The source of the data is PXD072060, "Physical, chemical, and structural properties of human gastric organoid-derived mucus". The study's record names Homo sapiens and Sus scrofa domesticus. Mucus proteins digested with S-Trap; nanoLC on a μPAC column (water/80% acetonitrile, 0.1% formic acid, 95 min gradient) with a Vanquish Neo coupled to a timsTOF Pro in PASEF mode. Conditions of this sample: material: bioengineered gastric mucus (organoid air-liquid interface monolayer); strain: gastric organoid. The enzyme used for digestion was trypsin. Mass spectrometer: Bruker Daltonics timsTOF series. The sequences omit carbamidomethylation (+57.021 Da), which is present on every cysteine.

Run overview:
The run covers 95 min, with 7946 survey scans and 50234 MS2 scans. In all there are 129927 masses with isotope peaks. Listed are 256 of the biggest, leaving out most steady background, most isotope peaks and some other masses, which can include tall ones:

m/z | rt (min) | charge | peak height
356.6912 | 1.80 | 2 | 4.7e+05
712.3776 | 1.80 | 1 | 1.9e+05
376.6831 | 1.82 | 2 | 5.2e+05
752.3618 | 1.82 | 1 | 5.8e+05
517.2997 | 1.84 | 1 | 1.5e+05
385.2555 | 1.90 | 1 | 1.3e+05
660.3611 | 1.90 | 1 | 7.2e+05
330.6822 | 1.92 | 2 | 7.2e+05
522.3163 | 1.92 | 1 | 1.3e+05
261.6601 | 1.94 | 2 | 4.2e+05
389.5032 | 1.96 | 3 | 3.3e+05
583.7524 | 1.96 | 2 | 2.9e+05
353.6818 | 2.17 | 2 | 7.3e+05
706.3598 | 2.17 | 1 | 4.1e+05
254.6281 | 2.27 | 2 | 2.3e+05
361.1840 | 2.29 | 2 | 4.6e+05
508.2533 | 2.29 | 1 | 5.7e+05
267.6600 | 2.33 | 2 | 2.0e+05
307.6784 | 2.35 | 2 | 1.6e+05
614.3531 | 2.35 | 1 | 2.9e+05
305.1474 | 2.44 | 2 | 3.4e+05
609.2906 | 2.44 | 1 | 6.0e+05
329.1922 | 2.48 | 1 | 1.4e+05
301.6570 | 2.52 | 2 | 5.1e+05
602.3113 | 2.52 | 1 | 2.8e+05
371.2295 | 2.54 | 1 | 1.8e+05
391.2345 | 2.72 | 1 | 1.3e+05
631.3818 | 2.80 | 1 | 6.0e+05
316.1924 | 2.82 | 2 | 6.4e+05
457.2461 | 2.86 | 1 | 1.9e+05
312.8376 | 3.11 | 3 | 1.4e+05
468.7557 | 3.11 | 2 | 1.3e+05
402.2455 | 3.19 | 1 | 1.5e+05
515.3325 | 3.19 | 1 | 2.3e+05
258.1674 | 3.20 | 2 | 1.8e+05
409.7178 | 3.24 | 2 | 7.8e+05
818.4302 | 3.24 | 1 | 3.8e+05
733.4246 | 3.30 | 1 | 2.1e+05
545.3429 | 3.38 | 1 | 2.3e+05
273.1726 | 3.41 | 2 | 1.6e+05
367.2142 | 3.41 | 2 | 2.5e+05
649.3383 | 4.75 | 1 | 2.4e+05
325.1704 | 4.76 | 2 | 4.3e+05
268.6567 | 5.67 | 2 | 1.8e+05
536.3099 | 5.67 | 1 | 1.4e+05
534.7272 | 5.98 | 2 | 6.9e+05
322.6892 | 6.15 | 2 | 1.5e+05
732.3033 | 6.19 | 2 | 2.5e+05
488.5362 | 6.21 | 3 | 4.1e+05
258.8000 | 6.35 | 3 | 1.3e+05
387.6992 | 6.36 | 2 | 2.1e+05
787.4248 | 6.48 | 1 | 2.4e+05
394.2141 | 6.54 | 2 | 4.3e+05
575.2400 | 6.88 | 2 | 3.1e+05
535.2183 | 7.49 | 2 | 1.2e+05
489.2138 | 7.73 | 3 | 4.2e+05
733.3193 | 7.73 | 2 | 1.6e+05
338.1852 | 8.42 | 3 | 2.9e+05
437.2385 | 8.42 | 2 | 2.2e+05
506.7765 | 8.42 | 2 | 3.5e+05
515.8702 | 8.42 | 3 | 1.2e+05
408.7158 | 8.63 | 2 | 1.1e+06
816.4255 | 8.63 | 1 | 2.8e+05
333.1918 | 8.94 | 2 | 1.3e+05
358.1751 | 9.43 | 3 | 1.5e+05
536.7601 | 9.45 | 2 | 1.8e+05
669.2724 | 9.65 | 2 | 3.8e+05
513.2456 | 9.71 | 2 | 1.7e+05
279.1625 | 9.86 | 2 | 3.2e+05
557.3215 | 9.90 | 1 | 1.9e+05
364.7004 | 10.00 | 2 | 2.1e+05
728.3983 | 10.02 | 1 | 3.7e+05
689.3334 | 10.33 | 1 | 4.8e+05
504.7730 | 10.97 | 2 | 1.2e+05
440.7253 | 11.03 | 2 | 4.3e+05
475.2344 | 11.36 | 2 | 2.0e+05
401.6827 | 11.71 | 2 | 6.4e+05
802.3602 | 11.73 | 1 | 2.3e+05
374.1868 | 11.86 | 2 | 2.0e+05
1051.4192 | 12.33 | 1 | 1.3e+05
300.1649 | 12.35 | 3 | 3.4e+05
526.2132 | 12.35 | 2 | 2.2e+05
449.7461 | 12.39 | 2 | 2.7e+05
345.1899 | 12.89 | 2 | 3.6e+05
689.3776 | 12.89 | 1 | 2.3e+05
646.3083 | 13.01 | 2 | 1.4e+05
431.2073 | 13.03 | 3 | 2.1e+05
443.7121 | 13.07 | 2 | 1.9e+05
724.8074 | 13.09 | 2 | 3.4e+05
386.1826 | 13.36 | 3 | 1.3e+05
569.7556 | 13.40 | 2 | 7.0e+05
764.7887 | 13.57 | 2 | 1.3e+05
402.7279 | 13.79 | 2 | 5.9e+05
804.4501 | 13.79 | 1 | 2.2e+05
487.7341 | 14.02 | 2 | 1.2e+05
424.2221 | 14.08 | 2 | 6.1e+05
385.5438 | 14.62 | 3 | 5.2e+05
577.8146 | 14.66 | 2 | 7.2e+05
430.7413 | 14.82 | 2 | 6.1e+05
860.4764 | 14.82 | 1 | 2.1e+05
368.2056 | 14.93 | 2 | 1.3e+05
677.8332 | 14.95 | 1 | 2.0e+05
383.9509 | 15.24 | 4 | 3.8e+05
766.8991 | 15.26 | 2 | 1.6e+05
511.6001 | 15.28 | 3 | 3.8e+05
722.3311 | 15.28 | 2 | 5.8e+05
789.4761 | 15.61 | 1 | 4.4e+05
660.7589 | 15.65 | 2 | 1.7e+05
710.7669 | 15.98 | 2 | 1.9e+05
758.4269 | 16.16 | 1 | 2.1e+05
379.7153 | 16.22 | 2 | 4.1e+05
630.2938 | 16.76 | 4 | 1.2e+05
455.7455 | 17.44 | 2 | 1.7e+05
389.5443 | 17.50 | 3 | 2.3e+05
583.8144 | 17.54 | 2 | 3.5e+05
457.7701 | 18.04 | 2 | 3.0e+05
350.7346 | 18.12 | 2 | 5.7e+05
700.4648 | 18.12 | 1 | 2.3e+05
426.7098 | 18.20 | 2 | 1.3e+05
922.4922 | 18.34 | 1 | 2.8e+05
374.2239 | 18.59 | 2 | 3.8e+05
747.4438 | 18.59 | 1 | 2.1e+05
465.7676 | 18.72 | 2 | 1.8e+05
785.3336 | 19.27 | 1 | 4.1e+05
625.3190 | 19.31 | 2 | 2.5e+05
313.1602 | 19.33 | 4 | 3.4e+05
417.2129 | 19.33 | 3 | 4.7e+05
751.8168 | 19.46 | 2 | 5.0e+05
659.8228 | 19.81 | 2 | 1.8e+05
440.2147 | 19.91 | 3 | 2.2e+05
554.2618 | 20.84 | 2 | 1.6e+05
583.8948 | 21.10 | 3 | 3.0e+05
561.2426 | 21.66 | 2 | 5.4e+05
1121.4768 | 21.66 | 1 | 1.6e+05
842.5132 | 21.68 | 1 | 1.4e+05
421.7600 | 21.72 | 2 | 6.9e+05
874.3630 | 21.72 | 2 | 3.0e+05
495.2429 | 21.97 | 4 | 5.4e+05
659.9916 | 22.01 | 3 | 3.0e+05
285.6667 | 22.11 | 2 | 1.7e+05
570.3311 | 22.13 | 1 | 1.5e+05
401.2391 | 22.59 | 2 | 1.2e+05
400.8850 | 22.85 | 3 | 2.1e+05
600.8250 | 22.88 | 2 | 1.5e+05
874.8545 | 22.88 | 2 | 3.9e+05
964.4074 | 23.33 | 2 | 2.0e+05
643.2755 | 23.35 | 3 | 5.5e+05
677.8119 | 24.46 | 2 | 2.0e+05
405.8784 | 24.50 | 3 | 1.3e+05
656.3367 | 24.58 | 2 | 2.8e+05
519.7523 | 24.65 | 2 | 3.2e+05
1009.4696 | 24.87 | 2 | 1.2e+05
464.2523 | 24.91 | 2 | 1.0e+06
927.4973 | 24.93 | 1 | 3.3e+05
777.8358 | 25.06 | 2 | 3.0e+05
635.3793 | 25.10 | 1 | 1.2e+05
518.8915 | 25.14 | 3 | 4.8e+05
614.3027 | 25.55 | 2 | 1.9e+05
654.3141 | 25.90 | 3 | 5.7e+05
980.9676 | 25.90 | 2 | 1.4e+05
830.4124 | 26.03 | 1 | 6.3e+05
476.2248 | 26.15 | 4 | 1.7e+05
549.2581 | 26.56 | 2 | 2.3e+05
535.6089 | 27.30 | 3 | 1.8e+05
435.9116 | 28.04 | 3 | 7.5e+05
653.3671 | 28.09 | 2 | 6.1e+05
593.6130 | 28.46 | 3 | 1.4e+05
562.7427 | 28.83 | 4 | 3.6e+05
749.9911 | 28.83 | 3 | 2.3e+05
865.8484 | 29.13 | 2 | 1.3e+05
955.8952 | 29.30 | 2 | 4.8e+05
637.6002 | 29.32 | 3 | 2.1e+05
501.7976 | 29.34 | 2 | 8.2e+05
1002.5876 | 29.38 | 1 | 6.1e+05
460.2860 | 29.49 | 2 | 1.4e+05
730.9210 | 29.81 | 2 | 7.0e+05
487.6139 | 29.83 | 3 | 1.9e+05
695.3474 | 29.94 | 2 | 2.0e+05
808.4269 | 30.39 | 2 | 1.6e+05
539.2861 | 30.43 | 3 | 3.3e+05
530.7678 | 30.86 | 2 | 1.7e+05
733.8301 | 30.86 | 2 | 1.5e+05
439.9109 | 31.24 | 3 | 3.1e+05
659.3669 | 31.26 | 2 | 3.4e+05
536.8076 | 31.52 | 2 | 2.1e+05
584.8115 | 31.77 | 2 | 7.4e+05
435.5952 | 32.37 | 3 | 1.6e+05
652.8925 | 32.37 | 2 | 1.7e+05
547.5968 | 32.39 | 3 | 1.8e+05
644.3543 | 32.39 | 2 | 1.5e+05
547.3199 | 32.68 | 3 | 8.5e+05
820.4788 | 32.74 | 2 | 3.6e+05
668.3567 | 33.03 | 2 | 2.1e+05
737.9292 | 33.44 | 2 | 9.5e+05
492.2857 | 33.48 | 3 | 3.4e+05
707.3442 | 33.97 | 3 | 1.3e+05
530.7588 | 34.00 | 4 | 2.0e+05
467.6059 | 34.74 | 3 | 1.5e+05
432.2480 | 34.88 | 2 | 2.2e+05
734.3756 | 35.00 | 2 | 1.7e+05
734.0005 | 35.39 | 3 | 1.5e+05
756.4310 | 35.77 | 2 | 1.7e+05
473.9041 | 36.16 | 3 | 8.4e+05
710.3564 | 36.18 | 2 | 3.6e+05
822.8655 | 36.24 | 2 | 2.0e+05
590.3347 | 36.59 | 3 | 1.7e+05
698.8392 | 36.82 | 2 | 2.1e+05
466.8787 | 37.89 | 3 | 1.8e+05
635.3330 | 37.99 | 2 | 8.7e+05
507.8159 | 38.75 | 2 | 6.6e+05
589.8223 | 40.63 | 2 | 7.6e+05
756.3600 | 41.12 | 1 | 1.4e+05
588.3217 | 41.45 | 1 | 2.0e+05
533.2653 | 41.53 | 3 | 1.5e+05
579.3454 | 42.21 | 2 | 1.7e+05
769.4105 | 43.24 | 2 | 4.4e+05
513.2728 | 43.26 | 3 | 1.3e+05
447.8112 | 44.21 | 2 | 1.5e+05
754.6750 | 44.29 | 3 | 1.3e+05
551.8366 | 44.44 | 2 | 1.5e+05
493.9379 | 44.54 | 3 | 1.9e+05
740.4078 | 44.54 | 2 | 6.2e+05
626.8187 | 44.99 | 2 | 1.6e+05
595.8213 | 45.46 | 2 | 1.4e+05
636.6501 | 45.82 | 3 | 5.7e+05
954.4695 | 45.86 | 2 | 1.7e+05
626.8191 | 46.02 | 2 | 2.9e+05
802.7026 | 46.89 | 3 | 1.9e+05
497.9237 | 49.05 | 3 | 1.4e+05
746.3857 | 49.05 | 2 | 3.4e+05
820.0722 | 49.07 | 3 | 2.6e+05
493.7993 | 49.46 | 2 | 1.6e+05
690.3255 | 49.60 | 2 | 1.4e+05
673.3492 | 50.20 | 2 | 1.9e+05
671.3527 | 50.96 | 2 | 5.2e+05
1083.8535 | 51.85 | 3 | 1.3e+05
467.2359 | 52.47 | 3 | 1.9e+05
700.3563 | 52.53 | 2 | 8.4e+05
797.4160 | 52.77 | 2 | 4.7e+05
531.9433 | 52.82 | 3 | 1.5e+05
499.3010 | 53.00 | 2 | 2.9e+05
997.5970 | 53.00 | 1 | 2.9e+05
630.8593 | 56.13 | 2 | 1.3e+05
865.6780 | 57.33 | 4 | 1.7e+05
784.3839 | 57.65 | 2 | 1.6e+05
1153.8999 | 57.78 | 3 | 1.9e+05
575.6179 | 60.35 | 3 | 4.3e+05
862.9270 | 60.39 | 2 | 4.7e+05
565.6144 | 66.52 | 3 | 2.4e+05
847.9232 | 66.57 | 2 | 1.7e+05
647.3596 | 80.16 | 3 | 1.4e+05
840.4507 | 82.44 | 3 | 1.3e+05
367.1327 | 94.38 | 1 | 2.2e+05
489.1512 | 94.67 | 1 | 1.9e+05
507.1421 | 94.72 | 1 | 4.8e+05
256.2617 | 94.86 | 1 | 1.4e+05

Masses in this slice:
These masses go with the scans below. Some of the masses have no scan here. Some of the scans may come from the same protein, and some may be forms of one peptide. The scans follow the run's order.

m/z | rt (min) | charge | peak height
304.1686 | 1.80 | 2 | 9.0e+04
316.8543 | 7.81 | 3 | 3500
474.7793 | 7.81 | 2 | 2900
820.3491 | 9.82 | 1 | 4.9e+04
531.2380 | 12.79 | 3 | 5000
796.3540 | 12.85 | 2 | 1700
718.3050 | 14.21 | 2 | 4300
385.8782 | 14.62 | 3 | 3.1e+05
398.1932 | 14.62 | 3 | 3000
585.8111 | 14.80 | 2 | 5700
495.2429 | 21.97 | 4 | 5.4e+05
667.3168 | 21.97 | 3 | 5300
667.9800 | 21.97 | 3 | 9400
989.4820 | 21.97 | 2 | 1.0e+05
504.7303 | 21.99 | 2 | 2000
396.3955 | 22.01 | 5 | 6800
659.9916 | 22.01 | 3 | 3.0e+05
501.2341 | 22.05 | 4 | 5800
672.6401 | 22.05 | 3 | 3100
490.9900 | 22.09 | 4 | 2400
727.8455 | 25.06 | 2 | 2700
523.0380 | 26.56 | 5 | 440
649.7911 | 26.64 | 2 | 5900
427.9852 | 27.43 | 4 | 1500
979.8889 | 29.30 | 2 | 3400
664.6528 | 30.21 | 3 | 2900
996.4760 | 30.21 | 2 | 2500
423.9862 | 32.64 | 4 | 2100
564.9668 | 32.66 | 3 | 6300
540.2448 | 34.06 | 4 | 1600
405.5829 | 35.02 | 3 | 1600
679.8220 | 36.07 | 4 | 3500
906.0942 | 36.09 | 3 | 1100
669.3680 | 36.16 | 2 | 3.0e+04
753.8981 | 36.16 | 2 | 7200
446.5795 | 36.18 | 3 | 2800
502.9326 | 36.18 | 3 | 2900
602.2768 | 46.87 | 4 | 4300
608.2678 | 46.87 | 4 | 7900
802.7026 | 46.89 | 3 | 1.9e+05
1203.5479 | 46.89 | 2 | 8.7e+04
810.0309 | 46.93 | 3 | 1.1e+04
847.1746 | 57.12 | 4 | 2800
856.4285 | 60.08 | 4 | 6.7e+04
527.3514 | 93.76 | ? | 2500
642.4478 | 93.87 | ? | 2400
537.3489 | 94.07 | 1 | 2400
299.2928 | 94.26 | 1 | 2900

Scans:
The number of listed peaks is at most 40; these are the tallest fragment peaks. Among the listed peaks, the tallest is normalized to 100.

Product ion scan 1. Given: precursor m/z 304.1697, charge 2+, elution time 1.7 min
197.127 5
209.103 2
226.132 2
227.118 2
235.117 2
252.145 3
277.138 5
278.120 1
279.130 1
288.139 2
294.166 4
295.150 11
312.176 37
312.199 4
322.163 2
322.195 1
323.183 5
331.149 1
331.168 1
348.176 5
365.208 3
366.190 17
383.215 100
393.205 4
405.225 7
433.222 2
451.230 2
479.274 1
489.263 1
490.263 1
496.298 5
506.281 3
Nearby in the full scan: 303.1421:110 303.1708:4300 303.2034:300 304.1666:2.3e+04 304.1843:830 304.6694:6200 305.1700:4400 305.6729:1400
Peak annotations: no assignments
Interpretation: unidentified

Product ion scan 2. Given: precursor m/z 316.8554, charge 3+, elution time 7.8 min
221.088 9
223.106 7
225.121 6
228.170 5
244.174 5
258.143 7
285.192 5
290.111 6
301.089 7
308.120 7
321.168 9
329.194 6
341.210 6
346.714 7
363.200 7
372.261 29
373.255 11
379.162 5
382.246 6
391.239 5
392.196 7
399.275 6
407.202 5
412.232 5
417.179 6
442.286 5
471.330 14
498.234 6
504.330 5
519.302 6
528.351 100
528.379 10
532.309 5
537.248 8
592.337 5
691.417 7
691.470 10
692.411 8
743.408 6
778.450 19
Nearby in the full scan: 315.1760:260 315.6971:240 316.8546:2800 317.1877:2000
Peak annotations: y3 at 372.261, y4 at 471.330, y5 at 528.351, y6 at 691.417, y7 at 778.450, b3 at 258.143, int. VK at 228.170, int. GVK at 285.192, int. ASYG at 379.162, int. GVKP at 382.246
Interpretation: VASYGVKPK (firm)
Protein: Complement factor B (CFB, Q03710, Sus scrofa)

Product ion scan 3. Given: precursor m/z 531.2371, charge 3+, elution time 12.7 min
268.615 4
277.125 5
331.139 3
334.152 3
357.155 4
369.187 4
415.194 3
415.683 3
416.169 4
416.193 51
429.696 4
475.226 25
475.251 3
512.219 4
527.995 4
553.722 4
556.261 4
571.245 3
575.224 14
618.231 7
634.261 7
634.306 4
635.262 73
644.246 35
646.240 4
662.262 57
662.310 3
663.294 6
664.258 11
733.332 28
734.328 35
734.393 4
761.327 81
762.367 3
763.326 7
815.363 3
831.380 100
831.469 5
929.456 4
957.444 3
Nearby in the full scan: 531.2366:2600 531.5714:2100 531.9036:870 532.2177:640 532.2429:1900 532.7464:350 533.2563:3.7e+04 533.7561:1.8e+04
Peak annotations: y4 at 475.226, y5 at 635.262, y6 at 734.328, y7 at 831.380, y7^2 at 416.193, b3 at 415.194, b4 at 575.224, b5 at 662.262, b6 at 761.327, b7^2 at 429.696, b8 at 957.444, y5-NH3 at 618.231, b5-H2O at 644.246, a5 at 634.261, a6 at 733.332, a8 at 929.456
Interpretation: REECSVPVCGQDR (firm)
Protein: Prothrombin (F2, P00735, Bos taurus), a common contaminant

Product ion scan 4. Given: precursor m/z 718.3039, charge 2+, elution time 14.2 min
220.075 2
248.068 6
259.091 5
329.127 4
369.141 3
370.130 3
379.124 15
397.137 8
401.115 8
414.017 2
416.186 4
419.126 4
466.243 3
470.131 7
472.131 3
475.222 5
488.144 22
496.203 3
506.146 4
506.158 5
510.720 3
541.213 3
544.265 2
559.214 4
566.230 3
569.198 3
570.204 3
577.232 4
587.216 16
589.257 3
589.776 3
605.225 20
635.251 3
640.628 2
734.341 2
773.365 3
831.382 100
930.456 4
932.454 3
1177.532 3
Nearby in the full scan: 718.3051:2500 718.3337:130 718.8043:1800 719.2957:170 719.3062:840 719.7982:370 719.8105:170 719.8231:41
Relative to scan 3, this peptide measures about 156.10 Da lighter. The peaks in common include scan 3's y4, y5, y7 and y7^2. Shifted by that mass: that scan's b3 to 259.091 (b2 here), b4 to 419.126 (b3 here), b5 to 506.158 (b4 here), b6 to 605.225 (b5 here).
Peak annotations: y4 at 475.222, y5 at 635.251, y7 at 831.382, y7^2 at 416.186, y8 at 930.456, y10 at 1177.532, y10^2 at 589.257, b2 at 259.091, b3 at 419.126, b4 at 506.158, b5 at 605.225, b3-H2O at 401.115, b4-H2O at 488.144, b5-H2O at 587.216, a5 at 577.232, int. CS-CO at 220.075, int. CS at 248.068
Interpretation: EECSVPVCGQDR (firm)
Protein: Prothrombin (F2, P00735, Bos taurus), a common contaminant

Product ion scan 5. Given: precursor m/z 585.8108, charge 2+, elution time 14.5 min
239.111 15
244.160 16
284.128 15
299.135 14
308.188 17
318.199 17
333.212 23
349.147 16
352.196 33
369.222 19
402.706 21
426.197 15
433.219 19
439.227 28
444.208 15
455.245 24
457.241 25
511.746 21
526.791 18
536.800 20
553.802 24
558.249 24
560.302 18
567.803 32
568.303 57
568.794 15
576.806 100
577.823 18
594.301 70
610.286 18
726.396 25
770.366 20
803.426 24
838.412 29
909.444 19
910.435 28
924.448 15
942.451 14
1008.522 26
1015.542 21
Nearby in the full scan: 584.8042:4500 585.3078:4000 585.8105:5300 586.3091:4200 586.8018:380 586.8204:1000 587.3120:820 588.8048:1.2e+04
Peak annotations: no assignments
Interpretation: no reliable match

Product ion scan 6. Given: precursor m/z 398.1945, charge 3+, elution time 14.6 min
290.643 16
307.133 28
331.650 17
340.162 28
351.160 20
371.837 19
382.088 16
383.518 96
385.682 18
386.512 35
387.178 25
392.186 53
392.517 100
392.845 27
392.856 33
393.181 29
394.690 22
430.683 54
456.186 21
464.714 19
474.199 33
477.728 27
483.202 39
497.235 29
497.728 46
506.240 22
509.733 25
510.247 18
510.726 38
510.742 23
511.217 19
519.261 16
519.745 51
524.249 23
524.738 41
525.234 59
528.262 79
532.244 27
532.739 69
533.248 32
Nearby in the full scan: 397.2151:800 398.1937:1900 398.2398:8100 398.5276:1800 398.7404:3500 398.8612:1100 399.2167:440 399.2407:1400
Peak annotations: no assignments
Interpretation: no confident match

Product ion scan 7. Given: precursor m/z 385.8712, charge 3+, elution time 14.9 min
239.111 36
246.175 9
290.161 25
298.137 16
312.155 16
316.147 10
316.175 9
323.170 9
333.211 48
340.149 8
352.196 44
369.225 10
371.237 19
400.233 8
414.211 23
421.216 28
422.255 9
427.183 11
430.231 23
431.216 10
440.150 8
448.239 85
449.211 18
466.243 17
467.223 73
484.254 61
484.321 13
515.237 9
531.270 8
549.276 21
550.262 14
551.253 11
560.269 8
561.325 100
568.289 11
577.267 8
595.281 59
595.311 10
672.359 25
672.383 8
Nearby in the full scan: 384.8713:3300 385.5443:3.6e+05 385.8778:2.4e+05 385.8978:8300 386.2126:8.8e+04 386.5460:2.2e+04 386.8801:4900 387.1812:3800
Peak annotations: y3 at 333.211, y4 at 448.239, y5 at 561.325, b2 at 239.111, b3 at 352.196, b4 at 467.223, b5 at 595.281, y4-H2O at 430.231, y4-NH3 at 431.216, y6-NH3 at 672.359, b4-H2O at 449.211, b5-H2O at 577.267, int. IDS-H2O at 298.137, int. IDS at 316.147
Interpretation: HTLN[+0.9840]QIDSVK (good); or HTLNQ[+0.9840]IDSVK (speculative)
Localization is not certain.
Protein: Alpha-2-HS-glycoprotein (AHSG, P12763, Bos taurus), a common contaminant

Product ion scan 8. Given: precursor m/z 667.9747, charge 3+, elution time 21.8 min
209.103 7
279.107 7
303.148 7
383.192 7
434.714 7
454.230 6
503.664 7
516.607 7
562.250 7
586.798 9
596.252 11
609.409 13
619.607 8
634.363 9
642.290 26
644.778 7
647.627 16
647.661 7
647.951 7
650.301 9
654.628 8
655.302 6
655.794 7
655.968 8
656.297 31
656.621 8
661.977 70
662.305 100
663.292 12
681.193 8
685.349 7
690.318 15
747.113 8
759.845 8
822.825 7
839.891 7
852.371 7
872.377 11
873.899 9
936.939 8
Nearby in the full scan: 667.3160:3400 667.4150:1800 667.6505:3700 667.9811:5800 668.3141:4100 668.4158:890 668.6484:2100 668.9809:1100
Peak annotations: y5 at 609.409, y12^2 at 690.318, y10-H2O^2 at 596.252, b5-H2O^2 at 303.148, parent-H2O^3 at 661.977, parent-NH3^3 at 662.305, int. HA at 209.103
Interpretation: QQTQHAVEGDCDIHVLK, carrying an aluminium ion in place of three protons (+23.958 Da) at an undetermined site (speculative)
Protein: Alpha-2-HS-glycoprotein (AHSG, P12763, Bos taurus), a common contaminant, if the peptide is right

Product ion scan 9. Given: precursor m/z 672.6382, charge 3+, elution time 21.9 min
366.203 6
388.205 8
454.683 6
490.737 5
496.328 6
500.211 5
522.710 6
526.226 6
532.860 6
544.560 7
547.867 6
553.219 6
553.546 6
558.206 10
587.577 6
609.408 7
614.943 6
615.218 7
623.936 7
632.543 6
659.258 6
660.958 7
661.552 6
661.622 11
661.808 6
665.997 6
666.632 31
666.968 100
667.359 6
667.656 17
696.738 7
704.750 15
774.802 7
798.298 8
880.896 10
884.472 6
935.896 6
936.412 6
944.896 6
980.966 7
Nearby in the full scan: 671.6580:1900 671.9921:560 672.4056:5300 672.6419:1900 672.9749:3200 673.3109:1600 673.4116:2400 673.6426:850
Peak annotations: y4 at 496.328, y5 at 609.408, y7 at 884.472, y16-NH3^2 at 935.896, b9-H2O^2 at 500.211, b10-NH3^2 at 558.206, parent-H2O^3 at 666.632, parent-NH3^3 at 666.968
Interpretation: QQTQHAVEGDCDIHVLK plus a calcium ion in place of two protons (+37.947 Da), site not determined (tentative)
Protein: Alpha-2-HS-glycoprotein (AHSG, P12763, Bos taurus), a common contaminant, if the peptide is right

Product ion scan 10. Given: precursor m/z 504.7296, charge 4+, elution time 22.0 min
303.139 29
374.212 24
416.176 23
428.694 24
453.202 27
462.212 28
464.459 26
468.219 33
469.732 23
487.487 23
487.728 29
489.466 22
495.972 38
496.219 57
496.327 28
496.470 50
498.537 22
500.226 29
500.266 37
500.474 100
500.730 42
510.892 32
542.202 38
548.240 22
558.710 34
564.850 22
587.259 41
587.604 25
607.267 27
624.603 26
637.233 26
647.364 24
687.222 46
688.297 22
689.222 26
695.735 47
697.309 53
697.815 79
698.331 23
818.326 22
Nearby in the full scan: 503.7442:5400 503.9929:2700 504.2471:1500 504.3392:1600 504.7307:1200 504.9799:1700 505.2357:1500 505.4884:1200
Peak annotations: no assignments
Interpretation: none found

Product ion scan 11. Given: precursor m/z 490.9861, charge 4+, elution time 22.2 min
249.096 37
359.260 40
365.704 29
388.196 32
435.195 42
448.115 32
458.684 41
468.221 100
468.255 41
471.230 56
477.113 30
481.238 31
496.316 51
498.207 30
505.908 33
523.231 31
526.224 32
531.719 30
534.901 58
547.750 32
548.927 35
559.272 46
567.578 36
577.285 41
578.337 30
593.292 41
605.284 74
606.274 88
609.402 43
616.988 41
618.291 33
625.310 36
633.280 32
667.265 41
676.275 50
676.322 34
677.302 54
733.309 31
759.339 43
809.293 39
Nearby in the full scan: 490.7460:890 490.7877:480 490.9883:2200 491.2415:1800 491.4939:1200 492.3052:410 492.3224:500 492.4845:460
Peak annotations: y3 at 359.260, y4 at 496.316, y5 at 609.402, y10^2 at 593.292, b5 at 606.274, b6 at 677.302, b13^2 at 733.309, b14^3 at 534.901, b7-NH3 at 759.339, int. GDCD at 448.115
Interpretation: [-17.0265]-QQTQHAVEGDCDIHVLK (good)
Protein: Alpha-2-HS-glycoprotein (AHSG, P12763, Bos taurus), a common contaminant

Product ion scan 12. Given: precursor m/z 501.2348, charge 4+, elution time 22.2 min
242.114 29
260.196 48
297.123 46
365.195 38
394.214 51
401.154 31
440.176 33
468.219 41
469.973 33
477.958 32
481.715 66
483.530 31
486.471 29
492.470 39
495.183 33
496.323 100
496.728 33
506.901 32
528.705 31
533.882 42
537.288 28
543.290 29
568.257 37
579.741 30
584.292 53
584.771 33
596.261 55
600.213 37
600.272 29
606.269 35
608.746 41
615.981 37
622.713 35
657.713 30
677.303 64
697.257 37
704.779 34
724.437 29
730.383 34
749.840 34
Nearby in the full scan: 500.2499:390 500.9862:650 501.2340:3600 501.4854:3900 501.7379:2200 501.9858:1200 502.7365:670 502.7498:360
Peak annotations: y2 at 260.196, y4 at 496.323, y6 at 724.437, b12^2 at 697.257, y10-H2O^2 at 596.261, y13-H2O^2 at 749.840, b4-H2O at 468.219, b5-NH3 at 606.269, b6-NH3 at 677.303, b9-NH3^2 at 481.715, parent-H2O^4 at 496.728
Interpretation: QQTQHAVEGDCDIHVLK and an aluminium ion in place of three protons (+23.958 Da), position not fixed by the fragments (speculative)
Protein: Alpha-2-HS-glycoprotein (AHSG, P12763, Bos taurus), a common contaminant, if the peptide is right

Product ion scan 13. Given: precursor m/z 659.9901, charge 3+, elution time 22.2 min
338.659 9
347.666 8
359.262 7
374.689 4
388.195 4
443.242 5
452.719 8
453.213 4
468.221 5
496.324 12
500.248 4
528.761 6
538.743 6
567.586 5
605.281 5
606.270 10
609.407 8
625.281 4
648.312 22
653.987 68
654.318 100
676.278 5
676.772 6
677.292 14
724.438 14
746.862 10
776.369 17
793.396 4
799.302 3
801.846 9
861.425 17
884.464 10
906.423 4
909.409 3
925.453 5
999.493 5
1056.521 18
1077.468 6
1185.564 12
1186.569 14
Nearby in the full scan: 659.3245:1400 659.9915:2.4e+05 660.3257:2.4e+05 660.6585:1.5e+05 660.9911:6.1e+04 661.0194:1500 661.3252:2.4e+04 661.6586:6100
Relative to scan 11, this peptide measures about 17.03 Da heavier. Shared peaks include that scan's y3, y4 and y5.
Peak annotations: y3 at 359.262, y4 at 496.324, y5 at 609.407, y6 at 724.438, y7 at 884.464, y8 at 999.493, y8^2 at 500.248, y9 at 1056.521, y9^2 at 528.761, y10 at 1185.564, y13^2 at 746.862, y15^2 at 861.425, y16^2 at 925.453, b6^2 at 347.666, b7 at 793.396, b4-H2O at 468.221, b5-H2O at 605.281, b5-NH3 at 606.270, b6-NH3 at 677.292, b6-H2O^2 at 338.659, b7-NH3 at 776.369, b7-H2O^2 at 388.195, b8-H2O^2 at 452.719, b8-NH3^2 at 453.213, b10-NH3 at 1077.468, b10-H2O^2 at 538.743, b12-H2O^2 at 676.278, b12-NH3^2 at 676.772, b14-NH3^2 at 801.846, parent-H2O^3 at 653.987, parent-NH3^3 at 654.318, y10+i at 1186.569
Interpretation: QQTQHAVEGDCDIHVLK (firm)
Protein: Alpha-2-HS-glycoprotein (AHSG, P12763, Bos taurus), a common contaminant

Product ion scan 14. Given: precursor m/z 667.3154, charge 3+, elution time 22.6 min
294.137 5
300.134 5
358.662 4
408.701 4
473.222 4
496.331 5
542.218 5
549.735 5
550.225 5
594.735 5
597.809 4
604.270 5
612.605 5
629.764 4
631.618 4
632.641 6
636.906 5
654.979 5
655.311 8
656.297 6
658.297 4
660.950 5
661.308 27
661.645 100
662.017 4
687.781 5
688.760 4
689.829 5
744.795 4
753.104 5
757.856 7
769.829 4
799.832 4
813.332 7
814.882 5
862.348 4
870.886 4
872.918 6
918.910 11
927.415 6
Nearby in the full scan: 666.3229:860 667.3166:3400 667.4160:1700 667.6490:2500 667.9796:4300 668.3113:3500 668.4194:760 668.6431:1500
Peak annotations: no assignments
Interpretation: unidentified

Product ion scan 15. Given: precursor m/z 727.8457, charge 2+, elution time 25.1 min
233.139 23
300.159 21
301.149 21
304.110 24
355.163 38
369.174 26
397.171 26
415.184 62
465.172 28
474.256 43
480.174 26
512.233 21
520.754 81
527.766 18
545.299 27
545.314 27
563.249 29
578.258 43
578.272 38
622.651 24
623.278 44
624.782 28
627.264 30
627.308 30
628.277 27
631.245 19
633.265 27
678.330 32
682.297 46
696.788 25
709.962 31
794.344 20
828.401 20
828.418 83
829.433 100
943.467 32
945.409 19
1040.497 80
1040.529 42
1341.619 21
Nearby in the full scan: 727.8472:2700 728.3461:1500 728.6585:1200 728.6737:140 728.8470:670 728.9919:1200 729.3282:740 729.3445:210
Peak annotations: y5 at 545.299, y8 at 828.418, y10 at 1040.497, y10^2 at 520.754, y11^2 at 578.272, b3 at 300.159, b4 at 415.184, b5 at 512.233, b6 at 627.264, b4-H2O at 397.171, int. PDAA at 355.163
Interpretation: LGEDPDPDAAIEGR (good)
Protein: Prothrombin (F2, P00735, Bos taurus), a common contaminant

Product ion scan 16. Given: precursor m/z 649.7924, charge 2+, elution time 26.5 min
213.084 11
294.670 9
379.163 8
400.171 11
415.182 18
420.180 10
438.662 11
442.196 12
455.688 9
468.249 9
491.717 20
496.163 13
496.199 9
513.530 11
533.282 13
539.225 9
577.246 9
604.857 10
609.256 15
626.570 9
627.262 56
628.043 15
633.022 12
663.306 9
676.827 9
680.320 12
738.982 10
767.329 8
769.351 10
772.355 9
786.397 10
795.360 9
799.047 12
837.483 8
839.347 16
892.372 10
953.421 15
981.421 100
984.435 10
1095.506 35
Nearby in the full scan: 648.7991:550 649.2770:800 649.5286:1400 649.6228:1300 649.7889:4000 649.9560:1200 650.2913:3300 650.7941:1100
Peak annotations: b4 at 415.182, b6 at 627.262, b8 at 839.347, b10 at 981.421, y8-H2O at 769.351, b6-H2O at 609.256, b9-H2O at 892.372, a10 at 953.421
Interpretation: LGEDPDPDAAIEG (fair)
Protein: Prothrombin (F2, P00735, Bos taurus), a common contaminant, if the peptide is right

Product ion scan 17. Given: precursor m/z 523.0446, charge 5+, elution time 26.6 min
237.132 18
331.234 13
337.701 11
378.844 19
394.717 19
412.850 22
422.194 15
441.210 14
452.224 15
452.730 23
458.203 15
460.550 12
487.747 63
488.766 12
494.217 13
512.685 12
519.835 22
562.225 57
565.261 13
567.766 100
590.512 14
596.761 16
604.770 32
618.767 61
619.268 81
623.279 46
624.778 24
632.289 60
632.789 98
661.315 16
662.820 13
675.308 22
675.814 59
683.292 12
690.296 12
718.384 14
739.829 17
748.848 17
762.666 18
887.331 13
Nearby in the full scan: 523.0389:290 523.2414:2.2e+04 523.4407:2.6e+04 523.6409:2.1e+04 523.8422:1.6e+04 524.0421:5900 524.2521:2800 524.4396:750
Peak annotations: no assignments
Interpretation: none found

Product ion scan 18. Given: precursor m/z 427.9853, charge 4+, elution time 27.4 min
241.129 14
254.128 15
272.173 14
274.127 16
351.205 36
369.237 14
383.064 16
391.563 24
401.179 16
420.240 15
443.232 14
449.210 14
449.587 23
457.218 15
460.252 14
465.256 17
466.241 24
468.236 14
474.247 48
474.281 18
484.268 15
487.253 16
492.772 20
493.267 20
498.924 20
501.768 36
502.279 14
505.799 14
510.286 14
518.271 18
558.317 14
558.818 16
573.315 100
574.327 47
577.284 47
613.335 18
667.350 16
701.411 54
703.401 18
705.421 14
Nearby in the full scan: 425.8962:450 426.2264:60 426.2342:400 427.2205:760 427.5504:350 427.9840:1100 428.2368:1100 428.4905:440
Peak annotations: y2 at 272.173, y3 at 474.247, y4 at 573.315, y5 at 701.411, y5^2 at 351.205, y8^2 at 501.768, y9^2 at 558.317, b4 at 466.241, y3-NH3 at 457.218, y8-H2O^2 at 492.772, y8-NH3^2 at 493.267, y10-H2O^2 at 613.335, b4-NH3 at 449.210, y9^2+i at 558.818
Interpretation: HTLNQIDSVKVW[+15.9949]PR (fair)
Protein: Alpha-2-HS-glycoprotein (AHSG, P12763, Bos taurus), a common contaminant, if the peptide is right

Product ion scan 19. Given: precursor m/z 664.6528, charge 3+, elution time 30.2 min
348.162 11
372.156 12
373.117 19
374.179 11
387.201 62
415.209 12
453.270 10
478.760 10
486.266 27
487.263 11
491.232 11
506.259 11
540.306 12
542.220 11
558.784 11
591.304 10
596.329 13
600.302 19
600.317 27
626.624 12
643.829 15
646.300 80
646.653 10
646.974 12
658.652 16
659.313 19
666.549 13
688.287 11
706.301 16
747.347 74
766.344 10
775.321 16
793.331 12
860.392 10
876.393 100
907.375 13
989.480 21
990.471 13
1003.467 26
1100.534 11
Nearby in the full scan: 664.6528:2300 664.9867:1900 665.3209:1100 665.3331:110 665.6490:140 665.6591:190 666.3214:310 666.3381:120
Peak annotations: y3 at 387.201, y4 at 486.266, y5 at 646.300, y6 at 747.347, y6^2 at 374.179, y7 at 876.393, y8 at 989.480, y10^2 at 600.302, y11^2 at 643.829, b8 at 706.301, b9 at 793.331, b11 at 1003.467, y10-H2O^2 at 591.304, b5-H2O at 372.156, b8-H2O at 688.287, b9-H2O at 775.321, parent-H2O^3 at 658.652, int. PLLE at 453.270
Interpretation: SGGSTTSQSPLLETCVPDR (good)
Protein: Prothrombin (F2, P00735, Bos taurus), a common contaminant

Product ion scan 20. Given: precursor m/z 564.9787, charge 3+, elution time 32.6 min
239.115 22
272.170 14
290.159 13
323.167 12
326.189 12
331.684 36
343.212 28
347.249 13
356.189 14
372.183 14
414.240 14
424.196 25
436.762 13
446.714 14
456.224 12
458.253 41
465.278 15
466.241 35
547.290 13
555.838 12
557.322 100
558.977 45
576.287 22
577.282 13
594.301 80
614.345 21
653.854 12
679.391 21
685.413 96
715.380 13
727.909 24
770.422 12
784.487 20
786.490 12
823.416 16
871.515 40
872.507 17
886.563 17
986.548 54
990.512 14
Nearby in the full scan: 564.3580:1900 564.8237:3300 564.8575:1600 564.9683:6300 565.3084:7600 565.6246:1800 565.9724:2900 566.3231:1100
Peak annotations: y2 at 272.170, y3 at 458.253, y4 at 557.322, y5 at 685.413, y5^2 at 343.212, y6 at 784.487, y7 at 871.515, y8 at 986.548, y10^2 at 614.345, y12^2 at 727.909, b2 at 239.115, b4 at 466.241, b5 at 594.301, b5-H2O at 576.287, b5-NH3 at 577.282, b8-NH3^2 at 446.714, b9-H2O at 990.512, parent-H2O^3 at 558.977
Interpretation: HTLNQIDSVKVWPR (firm)
Protein: Alpha-2-HS-glycoprotein (AHSG, P12763, Bos taurus), a common contaminant

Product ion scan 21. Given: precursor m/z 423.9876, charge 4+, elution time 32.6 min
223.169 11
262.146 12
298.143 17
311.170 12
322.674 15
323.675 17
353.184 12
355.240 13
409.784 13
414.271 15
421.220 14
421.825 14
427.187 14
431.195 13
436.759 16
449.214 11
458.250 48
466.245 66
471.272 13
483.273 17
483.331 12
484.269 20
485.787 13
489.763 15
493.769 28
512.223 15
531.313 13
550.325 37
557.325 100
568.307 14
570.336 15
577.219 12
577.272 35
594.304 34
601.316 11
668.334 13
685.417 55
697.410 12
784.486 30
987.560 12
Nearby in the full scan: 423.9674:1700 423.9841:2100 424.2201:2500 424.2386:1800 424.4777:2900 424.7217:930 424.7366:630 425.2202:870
The same neutral mass as scan 20, at another charge and at about the same time. The peaks in common include scan 20's b4, b5, y3, y4, y5 and y6.
Peak annotations: y3 at 458.250, y4 at 557.325, y5 at 685.417, y6 at 784.486, y8^2 at 493.769, y9^2 at 550.325, b4 at 466.245, b5 at 594.304, b4-NH3 at 449.214, b5-NH3 at 577.272, int. SVKV at 414.271
Interpretation: HTLNQIDSVKVWPR (firm)
Protein: Alpha-2-HS-glycoprotein (AHSG, P12763, Bos taurus), a common contaminant

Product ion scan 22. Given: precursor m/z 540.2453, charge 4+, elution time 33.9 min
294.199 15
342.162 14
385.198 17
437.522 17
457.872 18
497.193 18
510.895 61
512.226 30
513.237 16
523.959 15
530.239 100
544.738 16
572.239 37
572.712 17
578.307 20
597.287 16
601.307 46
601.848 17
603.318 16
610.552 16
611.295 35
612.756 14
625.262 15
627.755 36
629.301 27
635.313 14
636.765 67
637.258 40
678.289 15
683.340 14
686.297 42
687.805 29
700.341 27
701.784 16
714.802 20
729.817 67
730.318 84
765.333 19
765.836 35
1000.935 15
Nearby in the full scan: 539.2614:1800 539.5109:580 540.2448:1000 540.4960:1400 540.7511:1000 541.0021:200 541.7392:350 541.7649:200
Peak annotations: no assignments
Interpretation: not identified

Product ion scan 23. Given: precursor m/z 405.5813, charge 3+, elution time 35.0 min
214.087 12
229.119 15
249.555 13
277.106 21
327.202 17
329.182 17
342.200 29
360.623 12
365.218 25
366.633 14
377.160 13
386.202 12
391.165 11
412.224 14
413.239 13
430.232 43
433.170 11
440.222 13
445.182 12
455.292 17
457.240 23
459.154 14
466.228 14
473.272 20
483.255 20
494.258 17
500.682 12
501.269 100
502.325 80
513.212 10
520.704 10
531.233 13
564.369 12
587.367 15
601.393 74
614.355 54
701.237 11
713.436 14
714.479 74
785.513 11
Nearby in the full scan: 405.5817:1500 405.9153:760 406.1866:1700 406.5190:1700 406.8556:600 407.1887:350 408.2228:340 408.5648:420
Peak annotations: y4 at 502.325, y5 at 601.393, y6 at 714.479, b4 at 501.269, b5 at 614.355, b4-H2O at 483.255, int. VE at 229.119, int. LVEL at 455.292
Interpretation: ALCRLVELLK (fair)
Protein: WASH complex subunit 4 (WASHC4, Q2M389), if the peptide is right

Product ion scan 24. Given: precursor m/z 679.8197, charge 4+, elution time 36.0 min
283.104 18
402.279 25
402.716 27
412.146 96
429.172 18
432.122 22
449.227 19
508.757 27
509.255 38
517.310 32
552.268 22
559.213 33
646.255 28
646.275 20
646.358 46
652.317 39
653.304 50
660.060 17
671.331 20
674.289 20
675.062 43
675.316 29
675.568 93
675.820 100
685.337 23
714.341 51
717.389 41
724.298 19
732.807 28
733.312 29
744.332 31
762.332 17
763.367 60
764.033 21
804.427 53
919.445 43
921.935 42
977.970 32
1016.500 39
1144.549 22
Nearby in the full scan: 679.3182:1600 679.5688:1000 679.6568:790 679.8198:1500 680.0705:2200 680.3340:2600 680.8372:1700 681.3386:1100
Peak annotations: y3 at 402.279, y4 at 517.310, y5 at 646.358, y6 at 717.389, y7 at 804.427, y7^2 at 402.716, y8 at 919.445, y9 at 1016.500, y9^2 at 508.757, y10^2 at 552.268, y12^2 at 653.304, y13^2 at 733.312, y17^2 at 977.970, y17^3 at 652.317, y18^3 at 685.337, y19^3 at 714.341, y20^2 at 1144.549, y20^3 at 763.367, b4 at 429.172, b7 at 762.332, y13-H2O^2 at 724.298, b3-H2O at 283.104, b4-NH3 at 412.146, b5-NH3 at 559.213, b6-NH3 at 646.255, b7-H2O at 744.332, parent-H2O^4 at 675.316, parent-NH3^4 at 675.568, parent-NH3^4+i at 675.820
Interpretation: QDGQFSVLFTKCDSSPDSAEDVRK (firm)
Protein: Alpha-2-HS-glycoprotein (AHSG, P12763, Bos taurus), a common contaminant

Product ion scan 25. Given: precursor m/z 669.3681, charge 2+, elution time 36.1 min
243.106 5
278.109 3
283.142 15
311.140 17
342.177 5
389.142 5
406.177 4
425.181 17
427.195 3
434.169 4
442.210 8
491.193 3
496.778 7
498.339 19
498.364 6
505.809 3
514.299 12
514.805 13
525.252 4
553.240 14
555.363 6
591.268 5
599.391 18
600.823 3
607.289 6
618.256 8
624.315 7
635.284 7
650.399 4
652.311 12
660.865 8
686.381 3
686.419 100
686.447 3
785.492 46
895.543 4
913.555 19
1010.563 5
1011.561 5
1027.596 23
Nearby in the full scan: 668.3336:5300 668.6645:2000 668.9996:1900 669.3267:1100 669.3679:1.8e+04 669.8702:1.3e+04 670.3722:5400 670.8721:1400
Peak annotations: y4 at 498.339, y5 at 599.391, y6 at 686.419, y7 at 785.492, y8 at 913.555, y9 at 1027.596, y9^2 at 514.299, b2 at 311.140, b3 at 425.181, b4 at 553.240, b5 at 652.311, y8-H2O at 895.543, y9-NH3 at 1010.563, b5-NH3 at 635.284, a2 at 283.142, a5 at 624.315, int. NQV at 342.177, y9^2+i at 514.805, y9-NH3+i at 1011.561
Interpretation: FYNQVSTPLLR (firm)
Protein: Inter-alpha-trypsin inhibitor heavy chain H2 (ITIH2, P19823)

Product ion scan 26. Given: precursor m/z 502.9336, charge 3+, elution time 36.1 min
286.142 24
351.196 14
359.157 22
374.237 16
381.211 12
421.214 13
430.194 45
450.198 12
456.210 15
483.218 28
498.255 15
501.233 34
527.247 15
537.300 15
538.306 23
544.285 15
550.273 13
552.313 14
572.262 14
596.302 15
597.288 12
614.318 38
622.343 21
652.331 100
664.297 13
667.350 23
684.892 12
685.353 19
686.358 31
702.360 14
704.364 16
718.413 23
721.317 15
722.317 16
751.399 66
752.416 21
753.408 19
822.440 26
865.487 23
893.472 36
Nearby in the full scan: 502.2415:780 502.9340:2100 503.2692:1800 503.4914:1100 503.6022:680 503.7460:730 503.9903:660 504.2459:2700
Peak annotations: y3 at 374.237, y4 at 537.300, y5 at 652.331, y6 at 751.399, y7 at 822.440, y8 at 893.472, b3 at 359.157, b4 at 430.194, b5 at 501.233, b6 at 614.318, b7 at 685.353, b5-H2O at 483.218, b6-H2O at 596.302, b6-NH3 at 597.288, b7-H2O at 667.350, int. AVD at 286.142
Interpretation: TEQAALAAVDYINK (firm)
Protein: Alpha-2-HS-glycoprotein (AHSG, P12763, Bos taurus), a common contaminant

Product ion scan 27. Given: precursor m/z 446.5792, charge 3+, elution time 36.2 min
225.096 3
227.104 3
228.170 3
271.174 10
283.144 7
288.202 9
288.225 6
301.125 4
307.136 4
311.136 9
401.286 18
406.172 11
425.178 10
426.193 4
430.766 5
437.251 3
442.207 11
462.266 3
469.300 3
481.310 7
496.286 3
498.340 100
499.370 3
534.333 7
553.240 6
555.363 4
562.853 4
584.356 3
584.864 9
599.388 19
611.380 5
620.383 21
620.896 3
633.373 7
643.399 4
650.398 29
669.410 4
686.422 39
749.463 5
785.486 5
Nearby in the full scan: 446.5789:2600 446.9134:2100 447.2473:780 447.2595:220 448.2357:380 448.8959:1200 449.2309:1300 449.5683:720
Same neutral mass as scan 25, in a different charge state and at about the same time. Recurring here: that scan's b2, b3, b4, y4, y5, y6 and y7.
Peak annotations: y2 at 288.202, y3 at 401.286, y4 at 498.340, y5 at 599.388, y6 at 686.422, y7 at 785.486, b2 at 311.136, b3 at 425.178, b4 at 553.240, y2-NH3 at 271.174, y4-NH3 at 481.310, a2 at 283.144, int. YNQ at 406.172
Interpretation: FYNQVSTPLLR (firm)
Protein: Inter-alpha-trypsin inhibitor heavy chain H2 (ITIH2, P19823)

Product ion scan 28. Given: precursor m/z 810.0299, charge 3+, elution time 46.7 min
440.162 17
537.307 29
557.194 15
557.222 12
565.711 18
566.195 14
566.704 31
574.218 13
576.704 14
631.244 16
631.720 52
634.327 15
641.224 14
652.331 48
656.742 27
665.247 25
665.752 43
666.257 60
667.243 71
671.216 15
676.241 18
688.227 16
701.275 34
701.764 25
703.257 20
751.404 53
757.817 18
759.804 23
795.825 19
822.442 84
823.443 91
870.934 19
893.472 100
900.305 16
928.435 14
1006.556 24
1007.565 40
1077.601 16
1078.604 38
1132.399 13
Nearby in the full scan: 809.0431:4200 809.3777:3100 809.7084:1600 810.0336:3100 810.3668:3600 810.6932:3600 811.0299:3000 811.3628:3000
Peak annotations: y4 at 537.307, y5 at 652.331, y6 at 751.404, y7 at 822.442, y8 at 893.472, y9 at 1006.556, y10 at 1077.601, y16^2 at 870.934, y17^2 at 928.435, b6 at 688.227, b8 at 900.305, y5-H2O at 634.327, b4-H2O at 440.162
Interpretation: EPACDDPDTEQAALAAVDYINK with a sodium ion in place of a proton (+21.982 Da) (unlocalised) (tentative)
Protein: Alpha-2-HS-glycoprotein (AHSG, P12763, Bos taurus), a common contaminant, if the peptide is right

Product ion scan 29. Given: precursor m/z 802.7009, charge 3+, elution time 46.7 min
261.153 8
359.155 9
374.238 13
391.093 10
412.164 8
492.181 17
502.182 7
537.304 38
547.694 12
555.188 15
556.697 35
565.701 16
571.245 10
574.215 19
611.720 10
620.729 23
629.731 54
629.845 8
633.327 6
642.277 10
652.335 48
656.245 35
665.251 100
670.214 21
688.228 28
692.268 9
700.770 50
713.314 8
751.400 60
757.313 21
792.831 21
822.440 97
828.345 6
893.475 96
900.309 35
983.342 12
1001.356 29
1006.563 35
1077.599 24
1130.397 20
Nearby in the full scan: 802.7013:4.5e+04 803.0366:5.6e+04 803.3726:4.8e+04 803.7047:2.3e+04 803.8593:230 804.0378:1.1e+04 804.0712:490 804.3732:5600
Compared with scan 26, this peptide measures about 899.30 Da heavier. Shared peaks include scan 26's y3, y4, y5, y6, y7 and y8.
Peak annotations: y3 at 374.238, y4 at 537.304, y5 at 652.335, y6 at 751.400, y7 at 822.440, y8 at 893.475, y9 at 1006.563, y10 at 1077.599, b6 at 688.228, b8 at 900.309, b9 at 1001.356, b10 at 1130.397, y12-H2O^2 at 629.845, b5-H2O at 555.188, b6-H2O at 670.214, b9-H2O at 983.342, int. TEQ at 359.155, int. CDD at 391.093, int. PDTEQA at 642.277
Interpretation: EPACDDPDTEQAALAAVDYINK (good)
Protein: Alpha-2-HS-glycoprotein (AHSG, P12763, Bos taurus), a common contaminant

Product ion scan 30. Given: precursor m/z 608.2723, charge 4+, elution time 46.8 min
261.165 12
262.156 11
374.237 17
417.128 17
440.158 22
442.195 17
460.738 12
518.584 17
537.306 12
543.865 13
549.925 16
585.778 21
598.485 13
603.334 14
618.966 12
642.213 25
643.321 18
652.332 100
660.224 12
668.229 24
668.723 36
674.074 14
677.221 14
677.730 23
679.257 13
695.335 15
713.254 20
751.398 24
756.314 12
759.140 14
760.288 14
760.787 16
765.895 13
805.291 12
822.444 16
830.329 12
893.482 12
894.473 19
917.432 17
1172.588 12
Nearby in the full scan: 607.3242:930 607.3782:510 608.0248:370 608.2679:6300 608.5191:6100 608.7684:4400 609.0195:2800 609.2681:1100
Peak annotations: y3 at 374.237, y4 at 537.306, y5 at 652.332, y6 at 751.398, y7 at 822.444, y8 at 893.482, b4-H2O at 440.158
Interpretation: EPACDDPDTEQAALAAVDYINK, carrying an aluminium ion in place of three protons (+23.958 Da) at an undetermined site (tentative)
Protein: Alpha-2-HS-glycoprotein (AHSG, P12763, Bos taurus), a common contaminant, if the peptide is right

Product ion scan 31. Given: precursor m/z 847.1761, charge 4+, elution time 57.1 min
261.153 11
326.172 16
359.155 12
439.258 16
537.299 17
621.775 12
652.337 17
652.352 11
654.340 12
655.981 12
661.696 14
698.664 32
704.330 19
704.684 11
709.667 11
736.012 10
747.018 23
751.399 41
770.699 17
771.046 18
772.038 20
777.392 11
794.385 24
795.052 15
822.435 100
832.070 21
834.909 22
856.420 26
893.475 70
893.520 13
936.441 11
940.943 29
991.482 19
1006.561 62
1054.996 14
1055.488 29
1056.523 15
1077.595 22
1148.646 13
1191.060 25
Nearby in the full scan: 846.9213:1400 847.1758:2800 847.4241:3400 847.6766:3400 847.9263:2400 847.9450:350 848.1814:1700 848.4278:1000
Peak annotations: no assignments
Interpretation: not identified

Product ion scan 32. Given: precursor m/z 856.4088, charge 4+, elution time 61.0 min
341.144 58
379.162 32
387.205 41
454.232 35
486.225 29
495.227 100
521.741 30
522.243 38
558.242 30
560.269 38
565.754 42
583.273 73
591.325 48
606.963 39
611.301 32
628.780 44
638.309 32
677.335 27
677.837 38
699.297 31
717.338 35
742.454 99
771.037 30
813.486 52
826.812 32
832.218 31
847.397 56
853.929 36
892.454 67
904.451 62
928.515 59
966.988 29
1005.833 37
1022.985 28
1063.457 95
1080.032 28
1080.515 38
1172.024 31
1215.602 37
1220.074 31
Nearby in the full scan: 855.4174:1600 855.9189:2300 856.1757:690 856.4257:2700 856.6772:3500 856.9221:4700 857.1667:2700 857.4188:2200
Peak annotations: no assignments
Interpretation: no reliable match

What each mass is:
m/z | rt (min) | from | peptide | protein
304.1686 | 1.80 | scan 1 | unlabelled | -
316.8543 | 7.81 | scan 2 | VASYGVKPK | CFB
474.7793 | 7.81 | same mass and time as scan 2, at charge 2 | VASYGVKPK | CFB
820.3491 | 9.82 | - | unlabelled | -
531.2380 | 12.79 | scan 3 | REECSVPVCGQDR | F2 of Bos taurus, a contaminant
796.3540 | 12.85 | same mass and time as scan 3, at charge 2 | REECSVPVCGQDR | F2 of Bos taurus, a contaminant
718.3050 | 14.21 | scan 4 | EECSVPVCGQDR | F2 of Bos taurus, a contaminant
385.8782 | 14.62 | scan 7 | HTLN[+0.9840]QIDSVK (site uncertain) | AHSG of Bos taurus, a contaminant
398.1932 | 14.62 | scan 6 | unlabelled | -
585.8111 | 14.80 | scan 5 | unlabelled | -
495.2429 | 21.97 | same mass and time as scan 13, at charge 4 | QQTQHAVEGDCDIHVLK | AHSG of Bos taurus, a contaminant
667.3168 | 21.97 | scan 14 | unlabelled | -
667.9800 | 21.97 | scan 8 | QQTQHAVEGDCDIHVLK with an aluminium ion in place of three protons (+23.958 Da) (unlocalised) (only a guess) | AHSG of Bos taurus, a contaminant, if the peptide is right
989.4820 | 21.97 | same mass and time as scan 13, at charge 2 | QQTQHAVEGDCDIHVLK | AHSG of Bos taurus, a contaminant
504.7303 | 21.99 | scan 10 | unlabelled | -
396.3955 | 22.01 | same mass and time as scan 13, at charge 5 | QQTQHAVEGDCDIHVLK | AHSG of Bos taurus, a contaminant
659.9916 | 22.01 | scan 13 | QQTQHAVEGDCDIHVLK | AHSG of Bos taurus, a contaminant
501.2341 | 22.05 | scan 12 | QQTQHAVEGDCDIHVLK, carrying an aluminium ion in place of three protons (+23.958 Da) at an undetermined site (only a guess) | AHSG of Bos taurus, a contaminant, if the peptide is right
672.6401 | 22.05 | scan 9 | QQTQHAVEGDCDIHVLK plus a calcium ion in place of two protons (+37.947 Da), site not determined (only a guess) | AHSG of Bos taurus, a contaminant, if the peptide is right
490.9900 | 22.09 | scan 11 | [-17.0265]-QQTQHAVEGDCDIHVLK | AHSG of Bos taurus, a contaminant
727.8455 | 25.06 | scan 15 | LGEDPDPDAAIEGR | F2 of Bos taurus, a contaminant
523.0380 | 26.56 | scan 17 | unlabelled | -
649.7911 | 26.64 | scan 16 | LGEDPDPDAAIEG (uncertain) | F2 of Bos taurus, a contaminant, if the peptide is right
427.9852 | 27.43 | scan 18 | HTLNQIDSVKVW[+15.9949]PR (uncertain) | AHSG of Bos taurus, a contaminant, if the peptide is right
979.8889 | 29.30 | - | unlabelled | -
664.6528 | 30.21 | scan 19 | SGGSTTSQSPLLETCVPDR | F2 of Bos taurus, a contaminant
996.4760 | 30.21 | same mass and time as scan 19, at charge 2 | SGGSTTSQSPLLETCVPDR | F2 of Bos taurus, a contaminant
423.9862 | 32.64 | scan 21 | HTLNQIDSVKVWPR | AHSG of Bos taurus, a contaminant
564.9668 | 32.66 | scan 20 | HTLNQIDSVKVWPR | AHSG of Bos taurus, a contaminant
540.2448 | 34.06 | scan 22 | unlabelled | -
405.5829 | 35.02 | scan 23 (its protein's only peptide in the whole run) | ALCRLVELLK (uncertain) | WASHC4, if the peptide is right (rests on one peptide)
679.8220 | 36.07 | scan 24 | QDGQFSVLFTKCDSSPDSAEDVRK | AHSG of Bos taurus, a contaminant
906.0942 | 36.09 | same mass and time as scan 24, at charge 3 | QDGQFSVLFTKCDSSPDSAEDVRK | AHSG of Bos taurus, a contaminant
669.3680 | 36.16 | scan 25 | FYNQVSTPLLR | ITIH2
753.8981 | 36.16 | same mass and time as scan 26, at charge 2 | TEQAALAAVDYINK | AHSG of Bos taurus, a contaminant
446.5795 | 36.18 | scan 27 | FYNQVSTPLLR | ITIH2
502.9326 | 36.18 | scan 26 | TEQAALAAVDYINK | AHSG of Bos taurus, a contaminant
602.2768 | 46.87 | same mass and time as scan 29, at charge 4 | EPACDDPDTEQAALAAVDYINK | AHSG of Bos taurus, a contaminant
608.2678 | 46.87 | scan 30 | EPACDDPDTEQAALAAVDYINK with an aluminium ion in place of three protons (+23.958 Da) (unlocalised) (only a guess) | AHSG of Bos taurus, a contaminant, if the peptide is right
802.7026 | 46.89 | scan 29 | EPACDDPDTEQAALAAVDYINK | AHSG of Bos taurus, a contaminant
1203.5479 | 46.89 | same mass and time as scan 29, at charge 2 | EPACDDPDTEQAALAAVDYINK | AHSG of Bos taurus, a contaminant
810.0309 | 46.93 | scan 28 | EPACDDPDTEQAALAAVDYINK plus a sodium ion in place of a proton (+21.982 Da), site not determined (only a guess) | AHSG of Bos taurus, a contaminant, if the peptide is right
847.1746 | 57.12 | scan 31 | unlabelled | -
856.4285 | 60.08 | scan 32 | unlabelled | -
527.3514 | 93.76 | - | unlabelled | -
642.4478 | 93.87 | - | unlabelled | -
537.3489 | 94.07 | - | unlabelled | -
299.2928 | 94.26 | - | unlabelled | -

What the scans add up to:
- Scans 3, 4, 15 and 19: 4 peptides of Prothrombin (F2, P00735, Bos taurus), a common contaminant. These scans cover residues 179-191, 200-218 and 304-317 of its 625 residues. Scan 16 may belong here too.
- Scans 7, 11, 13, 20, 21, 24, 26 and 29: 6 peptides of Alpha-2-HS-glycoprotein (AHSG, P12763, Bos taurus), a common contaminant. These scans cover residues 29-50, 58-71 and 104-144 of its 359 residues. Scans 8, 9, 12, 18, 28 and 30 may belong here too.